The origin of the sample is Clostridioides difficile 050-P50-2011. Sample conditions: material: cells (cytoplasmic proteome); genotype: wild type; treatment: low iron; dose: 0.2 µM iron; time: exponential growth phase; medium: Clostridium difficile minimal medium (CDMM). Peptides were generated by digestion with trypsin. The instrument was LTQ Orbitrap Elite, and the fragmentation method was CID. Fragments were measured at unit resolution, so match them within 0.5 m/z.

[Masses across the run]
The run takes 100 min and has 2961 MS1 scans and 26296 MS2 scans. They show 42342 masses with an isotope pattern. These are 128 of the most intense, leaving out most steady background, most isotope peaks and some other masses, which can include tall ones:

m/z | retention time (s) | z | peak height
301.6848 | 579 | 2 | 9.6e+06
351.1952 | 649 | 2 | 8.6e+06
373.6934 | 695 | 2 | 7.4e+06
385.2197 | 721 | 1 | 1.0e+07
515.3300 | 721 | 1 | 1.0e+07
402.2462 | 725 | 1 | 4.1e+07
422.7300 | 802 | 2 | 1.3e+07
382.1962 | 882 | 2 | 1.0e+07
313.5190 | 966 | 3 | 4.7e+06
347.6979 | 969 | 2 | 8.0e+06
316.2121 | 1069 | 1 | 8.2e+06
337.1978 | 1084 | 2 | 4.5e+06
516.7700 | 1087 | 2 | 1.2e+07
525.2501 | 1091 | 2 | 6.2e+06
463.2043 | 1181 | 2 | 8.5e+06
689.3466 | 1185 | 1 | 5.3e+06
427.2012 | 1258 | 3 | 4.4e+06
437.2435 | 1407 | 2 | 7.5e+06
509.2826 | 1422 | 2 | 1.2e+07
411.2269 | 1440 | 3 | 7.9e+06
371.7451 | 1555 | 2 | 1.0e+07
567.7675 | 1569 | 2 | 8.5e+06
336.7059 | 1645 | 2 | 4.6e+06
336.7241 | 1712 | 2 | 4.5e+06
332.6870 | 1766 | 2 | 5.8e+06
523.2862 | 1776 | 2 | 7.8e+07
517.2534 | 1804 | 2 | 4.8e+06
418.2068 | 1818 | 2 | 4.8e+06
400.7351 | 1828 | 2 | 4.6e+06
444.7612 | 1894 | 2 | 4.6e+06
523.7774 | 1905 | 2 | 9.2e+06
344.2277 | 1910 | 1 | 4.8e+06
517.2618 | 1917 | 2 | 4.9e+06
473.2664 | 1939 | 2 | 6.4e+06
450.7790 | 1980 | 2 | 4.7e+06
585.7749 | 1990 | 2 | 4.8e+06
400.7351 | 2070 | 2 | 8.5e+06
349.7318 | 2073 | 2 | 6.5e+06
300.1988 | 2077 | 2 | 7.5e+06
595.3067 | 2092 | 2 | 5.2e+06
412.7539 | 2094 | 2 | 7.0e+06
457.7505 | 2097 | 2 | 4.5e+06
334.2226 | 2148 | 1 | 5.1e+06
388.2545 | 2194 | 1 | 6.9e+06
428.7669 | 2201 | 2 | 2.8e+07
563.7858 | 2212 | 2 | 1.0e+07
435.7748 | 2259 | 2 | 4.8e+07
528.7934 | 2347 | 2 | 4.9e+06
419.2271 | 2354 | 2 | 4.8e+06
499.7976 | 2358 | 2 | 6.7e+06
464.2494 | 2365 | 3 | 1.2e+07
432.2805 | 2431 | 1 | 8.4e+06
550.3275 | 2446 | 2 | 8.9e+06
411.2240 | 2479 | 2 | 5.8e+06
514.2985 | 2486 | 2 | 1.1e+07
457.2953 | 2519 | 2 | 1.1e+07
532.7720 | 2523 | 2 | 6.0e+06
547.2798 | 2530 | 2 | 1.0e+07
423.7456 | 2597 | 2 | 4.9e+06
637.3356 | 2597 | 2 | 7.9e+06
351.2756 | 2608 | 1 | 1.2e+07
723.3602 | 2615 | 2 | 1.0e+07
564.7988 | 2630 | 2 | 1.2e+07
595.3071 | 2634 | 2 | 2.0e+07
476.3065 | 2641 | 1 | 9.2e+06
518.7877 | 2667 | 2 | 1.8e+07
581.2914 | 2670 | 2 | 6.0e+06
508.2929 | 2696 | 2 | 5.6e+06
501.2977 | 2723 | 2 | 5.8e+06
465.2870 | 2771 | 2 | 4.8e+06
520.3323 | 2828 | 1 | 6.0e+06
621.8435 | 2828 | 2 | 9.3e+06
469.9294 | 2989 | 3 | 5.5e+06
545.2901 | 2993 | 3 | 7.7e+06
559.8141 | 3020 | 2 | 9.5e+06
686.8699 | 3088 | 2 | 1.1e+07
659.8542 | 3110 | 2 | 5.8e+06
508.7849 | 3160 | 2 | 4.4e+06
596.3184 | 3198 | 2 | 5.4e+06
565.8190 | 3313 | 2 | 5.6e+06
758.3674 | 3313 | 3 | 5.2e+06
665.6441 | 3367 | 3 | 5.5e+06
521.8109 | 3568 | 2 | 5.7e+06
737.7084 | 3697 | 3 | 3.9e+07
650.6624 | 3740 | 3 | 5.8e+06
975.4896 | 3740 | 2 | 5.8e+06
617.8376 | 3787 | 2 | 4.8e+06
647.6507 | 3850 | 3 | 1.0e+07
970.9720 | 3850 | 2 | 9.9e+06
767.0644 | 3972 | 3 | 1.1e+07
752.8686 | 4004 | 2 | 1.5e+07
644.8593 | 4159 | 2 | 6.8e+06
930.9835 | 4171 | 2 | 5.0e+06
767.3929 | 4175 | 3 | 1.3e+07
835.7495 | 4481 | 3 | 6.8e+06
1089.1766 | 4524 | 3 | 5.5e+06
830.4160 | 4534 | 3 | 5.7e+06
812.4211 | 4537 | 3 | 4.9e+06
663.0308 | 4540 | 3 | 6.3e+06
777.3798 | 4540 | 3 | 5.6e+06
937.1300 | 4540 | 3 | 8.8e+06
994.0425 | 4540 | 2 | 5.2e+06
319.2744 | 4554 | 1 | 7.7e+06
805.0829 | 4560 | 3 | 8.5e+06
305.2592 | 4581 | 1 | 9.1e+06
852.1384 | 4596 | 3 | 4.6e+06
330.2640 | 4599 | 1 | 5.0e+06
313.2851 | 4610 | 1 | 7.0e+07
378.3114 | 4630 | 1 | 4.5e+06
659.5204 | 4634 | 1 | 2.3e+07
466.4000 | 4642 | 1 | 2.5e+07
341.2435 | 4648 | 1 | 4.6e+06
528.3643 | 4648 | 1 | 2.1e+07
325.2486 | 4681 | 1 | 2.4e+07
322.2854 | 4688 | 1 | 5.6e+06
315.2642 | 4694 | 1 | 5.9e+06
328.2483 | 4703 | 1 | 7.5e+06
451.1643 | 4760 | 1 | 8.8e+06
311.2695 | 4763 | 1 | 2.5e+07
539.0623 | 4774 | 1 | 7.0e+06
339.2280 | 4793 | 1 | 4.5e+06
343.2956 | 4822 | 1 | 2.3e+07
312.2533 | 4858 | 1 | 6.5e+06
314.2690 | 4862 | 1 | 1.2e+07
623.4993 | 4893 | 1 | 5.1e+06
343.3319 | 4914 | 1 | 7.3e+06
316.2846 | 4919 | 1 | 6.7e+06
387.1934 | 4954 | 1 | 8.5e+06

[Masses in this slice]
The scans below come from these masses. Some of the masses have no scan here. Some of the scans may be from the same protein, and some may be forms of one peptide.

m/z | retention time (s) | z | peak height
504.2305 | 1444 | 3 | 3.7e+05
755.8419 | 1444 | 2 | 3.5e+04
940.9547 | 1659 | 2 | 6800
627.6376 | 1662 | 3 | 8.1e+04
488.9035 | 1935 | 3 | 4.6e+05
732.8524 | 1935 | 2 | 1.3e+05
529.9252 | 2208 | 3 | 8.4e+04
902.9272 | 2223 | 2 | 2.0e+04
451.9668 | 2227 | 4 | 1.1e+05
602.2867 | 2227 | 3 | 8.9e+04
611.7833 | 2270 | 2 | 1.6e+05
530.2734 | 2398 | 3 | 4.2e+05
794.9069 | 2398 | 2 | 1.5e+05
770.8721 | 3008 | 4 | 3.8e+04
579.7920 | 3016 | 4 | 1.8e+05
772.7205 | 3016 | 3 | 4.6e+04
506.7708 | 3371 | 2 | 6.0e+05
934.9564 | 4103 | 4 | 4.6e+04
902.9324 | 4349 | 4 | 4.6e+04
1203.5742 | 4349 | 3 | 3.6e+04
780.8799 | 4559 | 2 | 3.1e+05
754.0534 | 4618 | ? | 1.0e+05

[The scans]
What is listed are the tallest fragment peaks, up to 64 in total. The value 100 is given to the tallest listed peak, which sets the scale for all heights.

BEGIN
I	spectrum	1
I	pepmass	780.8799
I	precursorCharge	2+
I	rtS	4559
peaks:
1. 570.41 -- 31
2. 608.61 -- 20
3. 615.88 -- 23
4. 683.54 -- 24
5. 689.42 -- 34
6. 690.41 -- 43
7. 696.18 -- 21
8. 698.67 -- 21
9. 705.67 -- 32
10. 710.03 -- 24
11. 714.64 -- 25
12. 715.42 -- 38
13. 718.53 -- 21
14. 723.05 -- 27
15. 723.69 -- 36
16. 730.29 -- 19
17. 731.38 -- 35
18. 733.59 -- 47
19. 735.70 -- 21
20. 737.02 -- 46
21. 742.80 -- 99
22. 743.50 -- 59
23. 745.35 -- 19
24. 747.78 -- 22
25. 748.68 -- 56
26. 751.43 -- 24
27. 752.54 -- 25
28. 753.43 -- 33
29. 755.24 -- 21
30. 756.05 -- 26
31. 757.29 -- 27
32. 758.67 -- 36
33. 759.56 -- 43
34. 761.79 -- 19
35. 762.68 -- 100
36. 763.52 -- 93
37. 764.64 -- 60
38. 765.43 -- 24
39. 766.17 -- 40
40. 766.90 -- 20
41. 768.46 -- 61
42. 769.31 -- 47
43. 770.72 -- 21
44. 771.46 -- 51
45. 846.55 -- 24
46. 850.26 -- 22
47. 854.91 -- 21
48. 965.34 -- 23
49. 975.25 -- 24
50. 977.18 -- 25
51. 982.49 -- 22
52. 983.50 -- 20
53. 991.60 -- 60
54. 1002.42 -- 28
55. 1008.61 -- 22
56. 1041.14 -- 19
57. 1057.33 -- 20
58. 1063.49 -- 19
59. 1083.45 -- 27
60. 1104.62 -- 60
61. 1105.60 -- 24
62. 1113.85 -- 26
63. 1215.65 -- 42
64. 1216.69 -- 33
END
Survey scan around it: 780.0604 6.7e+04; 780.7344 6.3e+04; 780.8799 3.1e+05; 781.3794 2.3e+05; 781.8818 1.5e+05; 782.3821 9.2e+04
Assignments:
mz,ion
570.41,y4
683.54,y5
846.55,y6
1104.62,y8
723.69,y11^2+
715.42,b6
991.60,b8
1105.60,y8 13C
Best match: DIDIEEYIYM[Oxidation]IK
Confidence: 0.90
Source protein: Sporulation protein (CD630_27170, Q183F0)

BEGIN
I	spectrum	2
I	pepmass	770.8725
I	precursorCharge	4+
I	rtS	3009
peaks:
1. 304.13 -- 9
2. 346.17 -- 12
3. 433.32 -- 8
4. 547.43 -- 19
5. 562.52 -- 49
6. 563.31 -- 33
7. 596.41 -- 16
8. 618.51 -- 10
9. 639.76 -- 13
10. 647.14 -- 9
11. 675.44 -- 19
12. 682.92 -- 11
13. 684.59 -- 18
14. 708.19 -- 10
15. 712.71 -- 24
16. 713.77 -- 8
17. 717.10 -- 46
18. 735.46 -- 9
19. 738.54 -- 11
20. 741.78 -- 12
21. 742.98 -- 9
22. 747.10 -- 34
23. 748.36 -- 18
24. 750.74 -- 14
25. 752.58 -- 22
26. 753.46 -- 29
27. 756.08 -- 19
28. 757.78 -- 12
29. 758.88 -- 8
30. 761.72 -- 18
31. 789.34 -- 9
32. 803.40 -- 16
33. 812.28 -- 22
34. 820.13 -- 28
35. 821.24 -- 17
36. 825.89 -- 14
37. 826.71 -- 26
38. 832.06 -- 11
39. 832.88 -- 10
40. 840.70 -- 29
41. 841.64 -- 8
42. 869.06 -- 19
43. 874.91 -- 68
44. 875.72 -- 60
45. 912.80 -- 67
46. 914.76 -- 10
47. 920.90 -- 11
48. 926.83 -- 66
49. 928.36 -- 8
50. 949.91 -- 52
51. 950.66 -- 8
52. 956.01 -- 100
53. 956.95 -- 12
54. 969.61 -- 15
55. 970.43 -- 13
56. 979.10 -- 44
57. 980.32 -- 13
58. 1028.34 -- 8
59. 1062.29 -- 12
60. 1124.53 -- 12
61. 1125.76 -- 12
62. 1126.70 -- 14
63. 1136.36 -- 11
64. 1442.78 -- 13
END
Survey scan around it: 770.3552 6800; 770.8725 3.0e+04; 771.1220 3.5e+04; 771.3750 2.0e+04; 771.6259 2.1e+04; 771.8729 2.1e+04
Assignments:
mz,ion
304.13,y2
433.32,y3
562.52,y4
675.44,y5
1124.53,y9
756.08,y12^2+
820.13,y13^2+
789.34,y19^3+
832.06,y20^3+
874.91,y21^3+
912.80,y22^3+
346.17,b3
1442.78,b12
914.76,b15^2+
979.10,b16^2+
926.83,b23^3+
747.10,y12-H2O^2+
812.28,y6 or b7-H2O
Best match: SEEIEQNELKEIKQEEPSQHIEEER
Confidence: 0.99
Source protein: Sporulation protein (CD630_27170, Q183F0)

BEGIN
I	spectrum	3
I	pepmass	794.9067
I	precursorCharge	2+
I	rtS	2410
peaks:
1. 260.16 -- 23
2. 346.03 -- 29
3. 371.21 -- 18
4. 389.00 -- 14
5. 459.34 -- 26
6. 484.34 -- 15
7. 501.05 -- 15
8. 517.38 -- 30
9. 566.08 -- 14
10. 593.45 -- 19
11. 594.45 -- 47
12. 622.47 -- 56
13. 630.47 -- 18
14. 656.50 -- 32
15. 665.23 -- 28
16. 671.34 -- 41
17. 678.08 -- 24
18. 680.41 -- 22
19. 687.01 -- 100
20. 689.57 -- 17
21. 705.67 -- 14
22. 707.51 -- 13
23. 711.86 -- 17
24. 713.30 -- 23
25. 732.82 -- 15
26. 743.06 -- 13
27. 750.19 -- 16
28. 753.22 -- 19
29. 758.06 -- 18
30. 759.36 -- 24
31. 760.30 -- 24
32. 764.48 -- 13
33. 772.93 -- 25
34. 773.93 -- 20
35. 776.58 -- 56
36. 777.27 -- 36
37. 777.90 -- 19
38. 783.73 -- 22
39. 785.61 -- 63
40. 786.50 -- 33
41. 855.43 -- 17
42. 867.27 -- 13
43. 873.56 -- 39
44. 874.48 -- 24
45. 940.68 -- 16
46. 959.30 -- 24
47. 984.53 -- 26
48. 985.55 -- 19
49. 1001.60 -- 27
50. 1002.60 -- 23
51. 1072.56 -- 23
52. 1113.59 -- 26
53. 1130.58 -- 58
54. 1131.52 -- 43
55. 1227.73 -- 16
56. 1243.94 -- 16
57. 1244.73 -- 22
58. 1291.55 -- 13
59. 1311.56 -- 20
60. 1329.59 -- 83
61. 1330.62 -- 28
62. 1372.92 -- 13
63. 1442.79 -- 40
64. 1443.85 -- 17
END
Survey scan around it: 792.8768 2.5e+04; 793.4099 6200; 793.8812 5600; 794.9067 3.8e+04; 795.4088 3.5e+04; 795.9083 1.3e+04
Assignments:
mz,ion
260.16,y2
517.38,y4
630.47,y5
759.36,y6
873.56,y7
1001.60,y8
1130.58,y9
566.08,y9^2+
1243.94,y10
622.47,y10^2+
1372.92,y11
687.01,y11^2+
346.03,b3
459.34,b4
959.30,b8
1072.56,b9
1329.59,b11
1442.79,b12
984.53,y8-NH3
1113.59,y9-NH3
1311.56,b11-H2O
371.21,y3-H2O or y6-H2O^2+
785.61,precursor-H2O^2+
874.48,y7 13C
985.55,y8-NH3 13C
1131.52,y9 13C
1330.62,b11 13C
1443.85,b12 13C
Best match: SEEIEQNELKEIK
Confidence: 0.99
Source protein: Sporulation protein (CD630_27170, Q183F0)

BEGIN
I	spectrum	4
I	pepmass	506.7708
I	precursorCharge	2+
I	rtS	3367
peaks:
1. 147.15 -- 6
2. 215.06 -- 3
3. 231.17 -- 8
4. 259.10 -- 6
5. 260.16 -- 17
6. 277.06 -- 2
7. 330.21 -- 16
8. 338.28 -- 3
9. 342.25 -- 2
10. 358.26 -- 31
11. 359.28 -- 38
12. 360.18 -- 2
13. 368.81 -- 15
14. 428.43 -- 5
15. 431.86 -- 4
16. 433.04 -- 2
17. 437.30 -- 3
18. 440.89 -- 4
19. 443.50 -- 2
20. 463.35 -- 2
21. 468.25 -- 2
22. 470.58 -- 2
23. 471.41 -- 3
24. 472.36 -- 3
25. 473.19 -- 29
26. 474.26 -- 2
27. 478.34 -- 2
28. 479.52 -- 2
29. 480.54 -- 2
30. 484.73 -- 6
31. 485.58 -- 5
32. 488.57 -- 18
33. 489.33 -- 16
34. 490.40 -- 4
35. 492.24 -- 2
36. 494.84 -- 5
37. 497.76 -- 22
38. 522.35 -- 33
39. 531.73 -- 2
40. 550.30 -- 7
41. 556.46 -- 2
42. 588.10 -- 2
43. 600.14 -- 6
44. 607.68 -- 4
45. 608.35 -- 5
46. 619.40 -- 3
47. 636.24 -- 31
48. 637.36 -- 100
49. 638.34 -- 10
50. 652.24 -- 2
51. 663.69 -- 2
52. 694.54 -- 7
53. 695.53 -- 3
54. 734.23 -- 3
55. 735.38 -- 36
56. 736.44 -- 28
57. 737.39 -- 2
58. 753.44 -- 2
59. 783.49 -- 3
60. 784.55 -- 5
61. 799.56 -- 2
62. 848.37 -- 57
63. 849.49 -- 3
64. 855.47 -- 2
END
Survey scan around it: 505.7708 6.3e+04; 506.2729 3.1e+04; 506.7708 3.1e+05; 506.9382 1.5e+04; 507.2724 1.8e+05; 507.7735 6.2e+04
Assignments:
mz,ion
147.15,y1
260.16,y2
359.28,y3
522.35,y4
637.36,y5
736.44,y6
368.81,y6^2+
277.06,b2
753.44,b6
342.25,y3-NH3
619.40,y5-H2O
259.10,b2-H2O
358.26,b3-H2O
473.19,b4-H2O
636.24,b5-H2O
735.38,b6-H2O
848.37,b7-H2O
497.76,precursor-H2O^2+
360.18,y3 13C
474.26,b4-H2O 13C
638.34,y5 13C
737.39,y6 13C
849.49,b7-H2O 13C
Best match: EFVDYVIK
Confidence: 0.98
Source protein: Sporulation protein (CD630_27170, Q183F0)

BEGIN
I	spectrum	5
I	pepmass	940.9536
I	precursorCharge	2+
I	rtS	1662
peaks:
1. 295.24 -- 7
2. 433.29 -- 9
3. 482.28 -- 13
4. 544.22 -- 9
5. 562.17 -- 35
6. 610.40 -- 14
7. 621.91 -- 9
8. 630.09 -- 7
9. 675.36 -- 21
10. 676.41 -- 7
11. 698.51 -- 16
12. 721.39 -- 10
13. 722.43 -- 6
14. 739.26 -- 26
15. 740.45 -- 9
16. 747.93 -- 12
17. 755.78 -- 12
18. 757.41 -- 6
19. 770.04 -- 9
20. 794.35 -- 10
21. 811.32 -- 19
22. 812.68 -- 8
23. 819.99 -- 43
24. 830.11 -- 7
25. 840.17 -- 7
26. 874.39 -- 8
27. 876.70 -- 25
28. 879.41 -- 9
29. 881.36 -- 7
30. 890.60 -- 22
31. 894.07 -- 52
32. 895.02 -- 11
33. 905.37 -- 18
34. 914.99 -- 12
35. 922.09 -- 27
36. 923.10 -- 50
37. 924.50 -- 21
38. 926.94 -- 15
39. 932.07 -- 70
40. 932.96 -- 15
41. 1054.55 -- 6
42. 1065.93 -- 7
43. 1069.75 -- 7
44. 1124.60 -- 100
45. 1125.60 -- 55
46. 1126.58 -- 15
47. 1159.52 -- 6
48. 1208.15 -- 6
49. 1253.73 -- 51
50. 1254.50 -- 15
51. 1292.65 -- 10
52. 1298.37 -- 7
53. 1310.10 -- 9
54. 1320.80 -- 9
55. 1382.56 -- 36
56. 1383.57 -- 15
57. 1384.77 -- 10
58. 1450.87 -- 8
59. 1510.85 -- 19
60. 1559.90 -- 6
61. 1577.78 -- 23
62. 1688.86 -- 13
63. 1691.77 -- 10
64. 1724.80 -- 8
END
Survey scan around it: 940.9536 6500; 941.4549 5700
Against scan 2, this peptide measures about 1199.57 Da lighter. Recurring here: that scan's y3, y4, y5, y9, y12^2+ and y13^2+.
Assignments:
mz,ion
433.29,y3
562.17,y4
675.36,y5
812.68,y6
1124.60,y9
1253.73,y10
1382.56,y11
1510.85,y12
755.78,y12^2+
819.99,y13^2+
876.70,y14^2+
757.41,b6
1069.75,b9
1577.78,b13
544.22,y4-H2O
794.35,y6-H2O
482.28,b4-NH3
610.40,b5-H2O
739.26,b6-H2O
924.50,b8-NH3
1559.90,b13-H2O
1688.86,b14-H2O
932.07,precursor-H2O^2+
676.41,y5 13C
1125.60,y9 13C
1383.57,y11 13C
Best match: EIKQEEPSQHIEEER
Confidence: 0.99
Source protein: Sporulation protein (CD630_27170, Q183F0)

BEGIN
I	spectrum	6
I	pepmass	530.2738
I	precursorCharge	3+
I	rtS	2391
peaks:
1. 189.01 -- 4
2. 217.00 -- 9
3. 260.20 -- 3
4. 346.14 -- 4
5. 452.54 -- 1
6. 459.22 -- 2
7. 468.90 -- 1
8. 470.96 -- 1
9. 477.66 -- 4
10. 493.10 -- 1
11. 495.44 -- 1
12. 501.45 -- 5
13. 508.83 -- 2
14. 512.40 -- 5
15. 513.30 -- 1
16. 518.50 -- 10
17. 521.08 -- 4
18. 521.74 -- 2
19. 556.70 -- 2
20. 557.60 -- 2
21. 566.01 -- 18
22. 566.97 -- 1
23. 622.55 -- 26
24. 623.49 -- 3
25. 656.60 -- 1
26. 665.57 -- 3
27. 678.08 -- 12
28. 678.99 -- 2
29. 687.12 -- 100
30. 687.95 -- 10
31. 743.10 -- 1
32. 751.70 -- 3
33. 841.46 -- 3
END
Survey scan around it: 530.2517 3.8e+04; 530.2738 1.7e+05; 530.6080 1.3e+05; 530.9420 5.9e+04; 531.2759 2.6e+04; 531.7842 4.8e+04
The same neutral mass as scan 3, at another charge and at about the same time. Shared peaks include scan 3's b3, y2, y9^2+, y10^2+ and y11^2+.
Assignments:
mz,ion
260.20,y2
566.01,y9^2+
622.55,y10^2+
687.12,y11^2+
751.70,y12^2+
217.00,b2
346.14,b3
665.57,b11^2+
678.08,y11-H2O^2+
189.01,a2
Best match: SEEIEQNELKEIK
Confidence: 0.99
Source protein: Sporulation protein (CD630_27170, Q183F0)

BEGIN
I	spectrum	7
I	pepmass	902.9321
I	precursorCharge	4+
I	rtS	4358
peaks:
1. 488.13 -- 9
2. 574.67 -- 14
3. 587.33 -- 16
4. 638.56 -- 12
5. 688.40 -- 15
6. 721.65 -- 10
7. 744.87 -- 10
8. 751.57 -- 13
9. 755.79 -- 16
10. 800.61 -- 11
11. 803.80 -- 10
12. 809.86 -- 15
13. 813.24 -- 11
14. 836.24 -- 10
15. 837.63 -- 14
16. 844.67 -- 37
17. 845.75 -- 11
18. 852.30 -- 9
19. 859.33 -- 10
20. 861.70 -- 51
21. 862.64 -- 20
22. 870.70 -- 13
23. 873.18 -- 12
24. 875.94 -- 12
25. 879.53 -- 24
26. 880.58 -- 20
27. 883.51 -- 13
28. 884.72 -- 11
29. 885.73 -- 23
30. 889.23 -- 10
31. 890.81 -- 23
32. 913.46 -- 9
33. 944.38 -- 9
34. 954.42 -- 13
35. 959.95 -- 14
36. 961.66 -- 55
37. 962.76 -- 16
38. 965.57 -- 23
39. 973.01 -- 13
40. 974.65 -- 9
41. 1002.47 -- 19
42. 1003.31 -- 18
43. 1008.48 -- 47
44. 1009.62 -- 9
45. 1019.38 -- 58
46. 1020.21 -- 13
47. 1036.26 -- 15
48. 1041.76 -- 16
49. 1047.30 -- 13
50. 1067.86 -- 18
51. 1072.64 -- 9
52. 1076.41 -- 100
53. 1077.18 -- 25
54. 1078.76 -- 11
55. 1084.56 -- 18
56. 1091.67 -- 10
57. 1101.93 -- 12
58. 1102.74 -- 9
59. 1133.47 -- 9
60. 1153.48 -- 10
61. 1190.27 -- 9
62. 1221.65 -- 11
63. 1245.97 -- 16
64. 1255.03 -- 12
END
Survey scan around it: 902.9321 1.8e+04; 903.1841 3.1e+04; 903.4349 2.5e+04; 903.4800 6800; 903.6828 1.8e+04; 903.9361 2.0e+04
Assignments:
mz,ion
861.70,y15^2+
961.66,y17^2+
1019.38,y18^2+
1076.41,y19^2+
1008.48,y26^3+
587.33,b5
944.38,b16^2+
488.13,b4 or y4
844.67,b14^2+ or b7
Best match: DNEEVEQEEENLNDISPDIILDKPVENNQVK
Confidence: 0.90
Source protein: Sporulation protein (CD630_27170, Q183F0)

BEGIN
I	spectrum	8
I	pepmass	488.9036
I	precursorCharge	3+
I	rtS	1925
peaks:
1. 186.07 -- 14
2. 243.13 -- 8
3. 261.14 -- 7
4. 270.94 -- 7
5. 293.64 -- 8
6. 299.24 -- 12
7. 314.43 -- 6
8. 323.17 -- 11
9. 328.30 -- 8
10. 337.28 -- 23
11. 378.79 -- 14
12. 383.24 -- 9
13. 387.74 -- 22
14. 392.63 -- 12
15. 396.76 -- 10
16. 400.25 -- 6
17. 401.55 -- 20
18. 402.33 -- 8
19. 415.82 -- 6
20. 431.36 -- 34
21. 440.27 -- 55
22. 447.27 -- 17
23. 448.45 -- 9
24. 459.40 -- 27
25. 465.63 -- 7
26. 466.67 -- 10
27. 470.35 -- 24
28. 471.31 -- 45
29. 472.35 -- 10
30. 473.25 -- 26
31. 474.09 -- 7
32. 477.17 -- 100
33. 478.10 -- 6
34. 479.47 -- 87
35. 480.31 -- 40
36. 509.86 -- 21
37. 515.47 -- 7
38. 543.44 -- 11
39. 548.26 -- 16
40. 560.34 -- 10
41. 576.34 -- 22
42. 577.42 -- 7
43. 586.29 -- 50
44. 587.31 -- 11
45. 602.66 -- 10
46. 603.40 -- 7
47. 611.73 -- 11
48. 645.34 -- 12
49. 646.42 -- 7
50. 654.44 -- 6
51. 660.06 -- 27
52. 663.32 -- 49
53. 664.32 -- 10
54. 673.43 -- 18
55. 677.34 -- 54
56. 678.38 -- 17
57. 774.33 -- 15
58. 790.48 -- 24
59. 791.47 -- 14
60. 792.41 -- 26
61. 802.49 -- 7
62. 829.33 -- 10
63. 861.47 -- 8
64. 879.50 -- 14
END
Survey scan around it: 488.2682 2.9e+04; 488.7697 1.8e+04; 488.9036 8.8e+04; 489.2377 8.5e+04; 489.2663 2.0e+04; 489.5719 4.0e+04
Assignments:
mz,ion
261.14,y2
447.27,y3
548.26,y4
663.32,y5
792.41,y6
396.76,y6^2+
879.50,y7
440.27,y7^2+
611.73,y10^2+
243.13,b2
473.25,b4
586.29,b5
293.64,b5^2+
673.43,b6
337.28,b6^2+
802.49,b7
459.40,b8^2+
509.86,b9^2+
660.06,b11^2+
645.34,y5-H2O
861.47,y7-H2O
431.36,y7-H2O^2+
328.30,b6-H2O^2+
474.09,b4 13C
587.31,b5 13C
646.42,y5-H2O 13C
664.32,y5 13C
Best match: NKTEISEDTWNK
Confidence: 0.99
Source protein: Sporulation protein (CD630_27170, Q183F0)

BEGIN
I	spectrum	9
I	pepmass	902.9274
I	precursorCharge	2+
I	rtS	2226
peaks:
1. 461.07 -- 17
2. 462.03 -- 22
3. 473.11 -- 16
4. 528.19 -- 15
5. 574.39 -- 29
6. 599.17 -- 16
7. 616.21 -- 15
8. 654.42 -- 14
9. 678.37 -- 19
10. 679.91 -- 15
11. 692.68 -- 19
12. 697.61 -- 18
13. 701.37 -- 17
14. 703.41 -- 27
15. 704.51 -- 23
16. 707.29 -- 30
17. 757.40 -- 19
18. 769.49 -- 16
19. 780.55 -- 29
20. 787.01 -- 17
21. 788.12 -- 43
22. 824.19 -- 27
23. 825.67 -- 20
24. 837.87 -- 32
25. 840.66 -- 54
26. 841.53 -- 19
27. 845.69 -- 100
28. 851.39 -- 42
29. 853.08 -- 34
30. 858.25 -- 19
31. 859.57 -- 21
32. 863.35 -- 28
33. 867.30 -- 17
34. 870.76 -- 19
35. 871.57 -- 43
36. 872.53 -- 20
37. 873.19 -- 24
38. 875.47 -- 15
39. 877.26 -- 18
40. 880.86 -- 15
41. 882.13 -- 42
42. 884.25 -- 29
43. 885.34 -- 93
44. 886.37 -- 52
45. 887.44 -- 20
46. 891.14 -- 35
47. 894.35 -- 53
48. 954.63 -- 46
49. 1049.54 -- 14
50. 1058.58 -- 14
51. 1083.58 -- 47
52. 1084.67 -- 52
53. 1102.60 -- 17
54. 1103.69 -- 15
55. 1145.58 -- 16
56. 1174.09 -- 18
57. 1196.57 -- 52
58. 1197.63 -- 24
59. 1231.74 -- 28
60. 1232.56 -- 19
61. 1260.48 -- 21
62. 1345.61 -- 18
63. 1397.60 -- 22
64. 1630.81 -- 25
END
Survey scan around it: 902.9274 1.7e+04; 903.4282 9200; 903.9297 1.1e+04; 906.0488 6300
Assignments:
mz,ion
574.39,y5
703.41,y6
840.66,y7
954.63,y8
1083.58,y9
1196.57,y10
845.69,y14^2+
851.39,b7
1102.60,b9
1630.81,b14
1397.60,b12-H2O
894.35,precursor-H2O^2+
841.53,y7 13C
1103.69,b9 13C
1197.63,y10 13C
Best match: DNYSELENHEIASKR
Confidence: 0.99
Source protein: Sporulation protein (CD630_27170, Q183F0)

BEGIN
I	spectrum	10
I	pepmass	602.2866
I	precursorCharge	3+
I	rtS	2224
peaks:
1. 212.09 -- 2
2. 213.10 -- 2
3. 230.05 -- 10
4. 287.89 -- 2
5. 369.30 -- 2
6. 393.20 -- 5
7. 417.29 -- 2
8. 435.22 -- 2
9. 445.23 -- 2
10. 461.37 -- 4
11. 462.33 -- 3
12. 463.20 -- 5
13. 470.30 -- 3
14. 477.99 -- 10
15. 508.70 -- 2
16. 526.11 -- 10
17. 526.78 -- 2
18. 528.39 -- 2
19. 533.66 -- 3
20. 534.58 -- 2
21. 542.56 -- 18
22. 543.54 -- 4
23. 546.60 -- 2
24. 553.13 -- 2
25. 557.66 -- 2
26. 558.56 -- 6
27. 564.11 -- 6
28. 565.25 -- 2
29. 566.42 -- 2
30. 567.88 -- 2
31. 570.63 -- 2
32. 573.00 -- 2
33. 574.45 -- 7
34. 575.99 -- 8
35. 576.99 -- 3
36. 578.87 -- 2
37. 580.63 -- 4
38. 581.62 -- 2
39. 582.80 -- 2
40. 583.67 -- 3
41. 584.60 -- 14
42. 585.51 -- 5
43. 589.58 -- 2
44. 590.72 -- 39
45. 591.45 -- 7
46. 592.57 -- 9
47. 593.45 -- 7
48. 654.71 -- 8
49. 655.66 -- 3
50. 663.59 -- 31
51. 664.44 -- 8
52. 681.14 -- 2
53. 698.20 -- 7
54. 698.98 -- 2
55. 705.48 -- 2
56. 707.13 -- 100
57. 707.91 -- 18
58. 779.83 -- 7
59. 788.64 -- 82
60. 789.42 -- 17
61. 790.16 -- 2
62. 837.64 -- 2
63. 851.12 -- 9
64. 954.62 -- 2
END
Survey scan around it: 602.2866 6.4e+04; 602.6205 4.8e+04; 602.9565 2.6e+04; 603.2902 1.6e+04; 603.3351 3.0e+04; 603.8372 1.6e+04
The same neutral mass as scan 9, in a different charge state and at about the same time. The peaks in common include that scan's b7, y5 and y8.
Assignments:
mz,ion
461.37,y4
574.45,y5
954.62,y8
477.99,y8^2+
542.56,y9^2+
663.59,y11^2+
707.13,y12^2+
788.64,y13^2+
526.11,y13^3+
230.05,b2
393.20,b3
851.12,b7
212.09,b2-H2O
463.20,b4-NH3
Best match: DNYSELENHEIASKR
Confidence: 0.99
Source protein: Sporulation protein (CD630_27170, Q183F0)

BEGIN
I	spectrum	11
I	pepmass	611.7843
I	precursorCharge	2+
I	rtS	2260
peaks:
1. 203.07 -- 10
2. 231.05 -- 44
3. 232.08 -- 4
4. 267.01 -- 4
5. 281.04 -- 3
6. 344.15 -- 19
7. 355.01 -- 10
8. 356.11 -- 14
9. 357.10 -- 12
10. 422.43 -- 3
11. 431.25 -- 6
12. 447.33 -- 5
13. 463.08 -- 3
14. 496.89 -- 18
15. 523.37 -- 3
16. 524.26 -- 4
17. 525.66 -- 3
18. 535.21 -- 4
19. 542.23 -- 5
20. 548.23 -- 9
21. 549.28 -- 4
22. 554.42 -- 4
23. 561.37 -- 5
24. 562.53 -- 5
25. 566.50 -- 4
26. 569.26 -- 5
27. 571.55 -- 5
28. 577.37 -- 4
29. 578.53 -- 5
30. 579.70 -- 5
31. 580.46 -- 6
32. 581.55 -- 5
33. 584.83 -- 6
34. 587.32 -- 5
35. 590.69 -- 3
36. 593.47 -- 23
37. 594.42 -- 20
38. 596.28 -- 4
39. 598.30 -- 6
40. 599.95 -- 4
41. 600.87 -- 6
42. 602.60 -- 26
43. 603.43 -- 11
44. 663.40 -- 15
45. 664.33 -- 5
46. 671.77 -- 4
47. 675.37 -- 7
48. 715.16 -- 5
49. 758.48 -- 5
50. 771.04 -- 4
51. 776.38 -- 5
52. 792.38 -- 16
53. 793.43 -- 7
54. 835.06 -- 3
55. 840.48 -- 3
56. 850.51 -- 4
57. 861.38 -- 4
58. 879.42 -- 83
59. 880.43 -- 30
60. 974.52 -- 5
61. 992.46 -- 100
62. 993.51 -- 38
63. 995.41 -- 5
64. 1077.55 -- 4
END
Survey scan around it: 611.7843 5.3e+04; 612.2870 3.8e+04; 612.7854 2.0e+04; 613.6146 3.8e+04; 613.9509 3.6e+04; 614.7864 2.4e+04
Against scan 8, the neutral mass is about 242.13 Da lighter. The peaks in common include that scan's y3, y4, y5, y6 and y7. Moved by the same mass: that scan's b4 to 231.05 (b2 here), b5 to 344.15 (b3 here), b6 to 431.25 (b4 here).
Assignments:
mz,ion
447.33,y3
548.23,y4
663.40,y5
792.38,y6
879.42,y7
992.46,y8
496.89,y8^2+
231.05,b2
344.15,b3
431.25,b4
675.37,b6
776.38,b7
861.38,y7-H2O
974.52,y8-H2O
542.23,b5-H2O
758.48,b7-H2O
203.07,a2
602.60,precursor-H2O^2+
549.28,y4 13C
664.33,y5 13C
793.43,y6 13C
880.43,y7 13C
993.51,y8 13C
Best match: TEISEDTWNK
Confidence: 0.99
Source protein: Sporulation protein (CD630_27170, Q183F0)

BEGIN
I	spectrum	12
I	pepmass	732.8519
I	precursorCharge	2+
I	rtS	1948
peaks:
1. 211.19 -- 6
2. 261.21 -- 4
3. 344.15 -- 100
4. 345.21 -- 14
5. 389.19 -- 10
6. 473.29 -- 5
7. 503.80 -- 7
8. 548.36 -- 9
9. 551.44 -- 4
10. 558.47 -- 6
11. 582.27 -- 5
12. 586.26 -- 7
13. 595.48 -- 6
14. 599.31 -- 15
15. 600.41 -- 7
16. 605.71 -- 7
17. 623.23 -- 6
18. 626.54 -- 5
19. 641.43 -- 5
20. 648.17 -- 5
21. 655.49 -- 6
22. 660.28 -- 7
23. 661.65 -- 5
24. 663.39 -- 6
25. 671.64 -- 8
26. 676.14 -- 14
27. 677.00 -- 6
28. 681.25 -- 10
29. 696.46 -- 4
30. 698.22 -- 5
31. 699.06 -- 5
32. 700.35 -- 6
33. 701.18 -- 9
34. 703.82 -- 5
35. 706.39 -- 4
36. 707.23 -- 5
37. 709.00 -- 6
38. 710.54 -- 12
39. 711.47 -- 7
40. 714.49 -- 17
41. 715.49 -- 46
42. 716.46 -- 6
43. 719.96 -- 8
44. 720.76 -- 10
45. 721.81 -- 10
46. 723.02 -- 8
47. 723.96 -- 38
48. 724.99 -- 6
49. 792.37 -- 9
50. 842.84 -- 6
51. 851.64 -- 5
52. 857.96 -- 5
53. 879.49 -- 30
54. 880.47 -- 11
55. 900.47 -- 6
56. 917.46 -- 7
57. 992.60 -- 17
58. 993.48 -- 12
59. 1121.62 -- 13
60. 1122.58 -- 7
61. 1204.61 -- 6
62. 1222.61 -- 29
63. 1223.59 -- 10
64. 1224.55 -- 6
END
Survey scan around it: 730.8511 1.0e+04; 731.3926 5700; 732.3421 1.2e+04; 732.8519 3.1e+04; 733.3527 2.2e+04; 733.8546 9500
Same neutral mass as scan 8, at another charge and at about the same time. The peaks in common include that scan's b4, b5, y2, y4, y5, y6 and y7.
Assignments:
mz,ion
261.21,y2
548.36,y4
663.39,y5
792.37,y6
879.49,y7
992.60,y8
1121.62,y9
1222.61,y10
676.14,y11^2+
344.15,b3
473.29,b4
586.26,b5
917.46,b8
655.49,b6-H2O
900.47,b8-NH3
558.47,a5
723.96,precursor-H2O^2+
880.47,y7 13C
993.48,y8 13C
1122.58,y9 13C
1223.59,y10 13C
Best match: NKTEISEDTWNK
Confidence: 0.99
Source protein: Sporulation protein (CD630_27170, Q183F0)

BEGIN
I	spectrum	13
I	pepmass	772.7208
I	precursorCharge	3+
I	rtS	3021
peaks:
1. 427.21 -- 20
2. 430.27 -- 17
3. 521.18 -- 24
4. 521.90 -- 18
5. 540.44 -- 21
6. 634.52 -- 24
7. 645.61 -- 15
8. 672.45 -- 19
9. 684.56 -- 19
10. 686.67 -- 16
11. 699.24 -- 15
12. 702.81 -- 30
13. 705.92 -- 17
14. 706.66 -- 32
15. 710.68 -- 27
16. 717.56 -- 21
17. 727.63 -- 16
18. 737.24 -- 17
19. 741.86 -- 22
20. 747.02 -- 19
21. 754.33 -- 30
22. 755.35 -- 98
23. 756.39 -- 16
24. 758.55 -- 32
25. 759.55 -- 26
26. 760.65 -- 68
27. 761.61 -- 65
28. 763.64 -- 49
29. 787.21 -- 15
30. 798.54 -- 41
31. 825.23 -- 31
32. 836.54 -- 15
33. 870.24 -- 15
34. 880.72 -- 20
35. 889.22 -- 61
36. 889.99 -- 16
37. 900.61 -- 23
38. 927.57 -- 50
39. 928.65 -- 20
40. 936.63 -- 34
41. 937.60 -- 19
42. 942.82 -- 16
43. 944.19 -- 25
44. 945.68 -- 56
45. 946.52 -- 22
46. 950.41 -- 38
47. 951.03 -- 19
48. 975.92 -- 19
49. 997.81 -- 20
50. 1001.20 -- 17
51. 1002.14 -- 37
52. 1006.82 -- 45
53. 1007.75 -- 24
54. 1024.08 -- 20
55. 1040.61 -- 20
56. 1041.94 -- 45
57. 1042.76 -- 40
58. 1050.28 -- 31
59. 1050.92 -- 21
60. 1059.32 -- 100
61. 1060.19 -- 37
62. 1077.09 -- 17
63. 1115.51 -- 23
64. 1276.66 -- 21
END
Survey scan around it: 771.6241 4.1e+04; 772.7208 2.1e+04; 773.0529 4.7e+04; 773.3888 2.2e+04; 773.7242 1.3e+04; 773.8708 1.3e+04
Assignments:
mz,ion
684.56,y6
798.54,y7
927.57,y8
1040.61,y9
710.68,y12^2+
825.23,y14^2+
889.22,y15^2+
945.68,y16^2+
1002.14,y17^2+
1059.32,y18^2+
706.66,y18^3+
427.21,b4
540.44,b5
1276.66,b11
950.41,b16^2+
1006.82,b17^2+
1041.94,b18^2+
686.67,b12-H2O^2+
997.81,b17-H2O^2+
928.65,y8 13C
Best match: AQNLIKDNYSELENHEIASK
Confidence: 0.99
Source protein: Sporulation protein (CD630_27170, Q183F0)

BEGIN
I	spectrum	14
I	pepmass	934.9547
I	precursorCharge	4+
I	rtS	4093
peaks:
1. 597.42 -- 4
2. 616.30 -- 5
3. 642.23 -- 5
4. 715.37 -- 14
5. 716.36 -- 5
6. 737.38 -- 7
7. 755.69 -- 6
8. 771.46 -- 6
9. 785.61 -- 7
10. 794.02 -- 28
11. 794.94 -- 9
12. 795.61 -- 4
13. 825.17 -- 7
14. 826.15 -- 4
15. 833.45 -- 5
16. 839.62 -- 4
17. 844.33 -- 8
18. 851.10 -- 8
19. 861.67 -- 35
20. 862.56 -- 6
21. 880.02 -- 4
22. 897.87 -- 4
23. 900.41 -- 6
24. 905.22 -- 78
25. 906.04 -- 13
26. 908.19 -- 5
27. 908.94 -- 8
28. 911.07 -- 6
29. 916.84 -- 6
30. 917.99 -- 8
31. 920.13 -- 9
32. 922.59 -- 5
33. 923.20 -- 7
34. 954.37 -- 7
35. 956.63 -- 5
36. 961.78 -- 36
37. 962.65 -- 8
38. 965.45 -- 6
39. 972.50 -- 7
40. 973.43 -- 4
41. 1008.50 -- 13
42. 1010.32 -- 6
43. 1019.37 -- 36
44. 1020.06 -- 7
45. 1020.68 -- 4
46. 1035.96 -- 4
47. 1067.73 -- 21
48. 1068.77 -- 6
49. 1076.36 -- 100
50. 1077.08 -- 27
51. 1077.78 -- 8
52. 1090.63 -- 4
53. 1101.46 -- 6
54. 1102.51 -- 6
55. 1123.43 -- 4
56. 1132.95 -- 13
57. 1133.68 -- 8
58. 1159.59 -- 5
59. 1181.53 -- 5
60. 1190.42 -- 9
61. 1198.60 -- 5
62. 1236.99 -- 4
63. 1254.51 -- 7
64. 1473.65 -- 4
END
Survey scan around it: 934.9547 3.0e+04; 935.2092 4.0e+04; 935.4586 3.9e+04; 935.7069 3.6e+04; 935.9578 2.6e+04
Compared with scan 7, this peptide measures about 128.09 Da heavier. The peaks in common include scan 7's y15^2+, y17^2+, y18^2+ and y19^2+. Moved by the same mass: scan 7's b5 to 715.37 (b6 here).
Assignments:
mz,ion
861.67,y15^2+
905.22,y16^2+
961.78,y17^2+
1019.37,y18^2+
1076.36,y19^2+
1132.95,y20^2+
616.30,b5
715.37,b6
844.33,b7
972.50,b8
1101.46,b9
1473.65,b12
794.02,b13^2+
851.10,b14^2+
954.37,b8-H2O
1008.50,b17^2+ or y26^3+
716.36,b6 13C
973.43,b8 13C
Best match: KDNEEVEQEEENLNDISPDIILDKPVENNQVK
Confidence: 0.90
Source protein: Sporulation protein (CD630_27170, Q183F0)

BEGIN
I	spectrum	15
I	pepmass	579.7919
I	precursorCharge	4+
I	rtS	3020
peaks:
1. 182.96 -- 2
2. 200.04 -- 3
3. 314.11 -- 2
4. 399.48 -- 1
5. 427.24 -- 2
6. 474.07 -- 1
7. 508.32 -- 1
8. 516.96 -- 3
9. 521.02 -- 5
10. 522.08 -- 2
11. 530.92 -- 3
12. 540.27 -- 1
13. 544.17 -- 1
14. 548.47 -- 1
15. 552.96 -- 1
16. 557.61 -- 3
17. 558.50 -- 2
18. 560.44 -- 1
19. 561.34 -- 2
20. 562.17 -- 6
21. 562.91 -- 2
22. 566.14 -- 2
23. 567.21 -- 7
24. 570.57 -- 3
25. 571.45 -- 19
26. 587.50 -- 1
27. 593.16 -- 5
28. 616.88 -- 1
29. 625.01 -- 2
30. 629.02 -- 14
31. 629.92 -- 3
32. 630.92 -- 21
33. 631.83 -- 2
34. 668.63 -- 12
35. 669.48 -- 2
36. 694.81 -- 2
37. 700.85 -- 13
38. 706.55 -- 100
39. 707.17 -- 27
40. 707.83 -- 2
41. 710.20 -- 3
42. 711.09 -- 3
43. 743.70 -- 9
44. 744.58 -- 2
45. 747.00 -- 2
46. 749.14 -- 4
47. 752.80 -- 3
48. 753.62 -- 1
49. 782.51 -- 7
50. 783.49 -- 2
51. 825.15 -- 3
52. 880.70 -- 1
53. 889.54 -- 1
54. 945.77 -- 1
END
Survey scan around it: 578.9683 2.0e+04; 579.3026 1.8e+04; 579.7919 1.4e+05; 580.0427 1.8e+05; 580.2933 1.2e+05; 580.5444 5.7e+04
Same neutral mass as scan 13, at another charge and at about the same time. Recurring here: scan 13's b4, y12^2+, y14^2+ and y18^3+.
Assignments:
mz,ion
521.02,y9^2+
629.02,y11^2+
710.20,y12^2+
825.15,y14^2+
593.16,y15^3+
630.92,y16^3+
706.55,y18^3+
200.04,b2
314.11,b3
427.24,b4
530.92,b9^2+
668.63,y17^3+ or b6
Best match: AQNLIKDNYSELENHEIASK
Confidence: 0.99
Source protein: Sporulation protein (CD630_27170, Q183F0)

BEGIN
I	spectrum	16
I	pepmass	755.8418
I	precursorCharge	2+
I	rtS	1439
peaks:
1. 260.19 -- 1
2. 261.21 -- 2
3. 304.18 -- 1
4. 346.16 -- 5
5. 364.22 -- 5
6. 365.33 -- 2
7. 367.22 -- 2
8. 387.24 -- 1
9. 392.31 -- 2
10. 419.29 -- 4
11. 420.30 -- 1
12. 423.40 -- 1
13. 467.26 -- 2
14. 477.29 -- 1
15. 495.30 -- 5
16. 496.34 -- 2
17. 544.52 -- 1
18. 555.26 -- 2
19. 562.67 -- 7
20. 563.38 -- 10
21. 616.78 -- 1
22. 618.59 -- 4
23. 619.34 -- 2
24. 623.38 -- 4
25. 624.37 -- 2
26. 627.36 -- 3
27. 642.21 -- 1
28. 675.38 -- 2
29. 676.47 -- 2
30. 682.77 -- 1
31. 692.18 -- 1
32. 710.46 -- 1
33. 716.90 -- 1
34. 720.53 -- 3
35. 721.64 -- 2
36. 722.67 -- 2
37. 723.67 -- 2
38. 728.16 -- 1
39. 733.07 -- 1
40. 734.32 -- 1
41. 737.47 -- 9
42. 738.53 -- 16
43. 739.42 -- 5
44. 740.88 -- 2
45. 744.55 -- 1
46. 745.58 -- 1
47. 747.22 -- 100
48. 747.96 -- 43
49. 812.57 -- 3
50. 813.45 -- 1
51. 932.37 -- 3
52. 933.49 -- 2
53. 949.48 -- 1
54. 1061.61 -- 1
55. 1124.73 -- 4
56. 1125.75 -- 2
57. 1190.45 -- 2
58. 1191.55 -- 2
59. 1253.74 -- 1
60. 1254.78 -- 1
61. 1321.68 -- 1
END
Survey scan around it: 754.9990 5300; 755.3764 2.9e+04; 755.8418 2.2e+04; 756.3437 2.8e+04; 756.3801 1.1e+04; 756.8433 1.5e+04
Compared with scan 5, the neutral mass is about 370.22 Da lighter. The peaks in common include that scan's y5, y6 and y9.
Assignments:
mz,ion
675.38,y5
812.57,y6
1124.73,y9
627.36,y10^2+
618.59,y10-H2O^2+
467.26,b4-NH3
932.37,b8-NH3
1190.45,b10-NH3
747.22,precursor-H2O^2+
813.45,y6 13C
933.49,b8-NH3 13C
1125.75,y9 13C
1191.55,b10-NH3 13C
Best match: QEEPSQHIEEER
Confidence: 0.99
Source protein: Sporulation protein (CD630_27170, Q183F0)

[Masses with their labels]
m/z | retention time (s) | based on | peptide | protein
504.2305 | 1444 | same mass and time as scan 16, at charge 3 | QEEPSQHIEEER | Sporulation protein (Q183F0)
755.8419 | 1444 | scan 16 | QEEPSQHIEEER | Sporulation protein (Q183F0)
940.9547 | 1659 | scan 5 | EIKQEEPSQHIEEER | Sporulation protein (Q183F0)
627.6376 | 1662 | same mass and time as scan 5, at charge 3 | EIKQEEPSQHIEEER | Sporulation protein (Q183F0)
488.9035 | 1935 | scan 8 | NKTEISEDTWNK | Sporulation protein (Q183F0)
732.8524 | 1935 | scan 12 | NKTEISEDTWNK | Sporulation protein (Q183F0)
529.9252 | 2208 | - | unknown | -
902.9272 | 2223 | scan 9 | DNYSELENHEIASKR | Sporulation protein (Q183F0)
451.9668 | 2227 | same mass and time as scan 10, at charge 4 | DNYSELENHEIASKR | Sporulation protein (Q183F0)
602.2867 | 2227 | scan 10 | DNYSELENHEIASKR | Sporulation protein (Q183F0)
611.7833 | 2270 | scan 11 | TEISEDTWNK | Sporulation protein (Q183F0)
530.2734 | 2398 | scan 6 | SEEIEQNELKEIK | Sporulation protein (Q183F0)
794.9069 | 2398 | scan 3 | SEEIEQNELKEIK | Sporulation protein (Q183F0)
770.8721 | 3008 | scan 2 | SEEIEQNELKEIKQEEPSQHIEEER | Sporulation protein (Q183F0)
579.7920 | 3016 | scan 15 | AQNLIKDNYSELENHEIASK | Sporulation protein (Q183F0)
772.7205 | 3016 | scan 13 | AQNLIKDNYSELENHEIASK | Sporulation protein (Q183F0)
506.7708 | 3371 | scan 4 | EFVDYVIK | Sporulation protein (Q183F0)
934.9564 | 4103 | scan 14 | KDNEEVEQEEENLNDISPDIILDKPVENNQVK | Sporulation protein (Q183F0)
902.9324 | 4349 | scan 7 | DNEEVEQEEENLNDISPDIILDKPVENNQVK | Sporulation protein (Q183F0)
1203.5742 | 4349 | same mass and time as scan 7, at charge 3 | DNEEVEQEEENLNDISPDIILDKPVENNQVK | Sporulation protein (Q183F0)
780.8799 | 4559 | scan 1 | DIDIEEYIYM[Oxidation]IK | Sporulation protein (Q183F0)
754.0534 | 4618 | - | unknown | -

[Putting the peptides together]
- Scans 1, 2, 3, 4, 5, 6, 7, 8, 9, 10, 11, 12, 13, 14, 15 and 16: 12 peptides of Sporulation protein (CD630_27170, Q183F0). These scans cover residues 337-377, 383-394 and 468-524 of its 847 residues.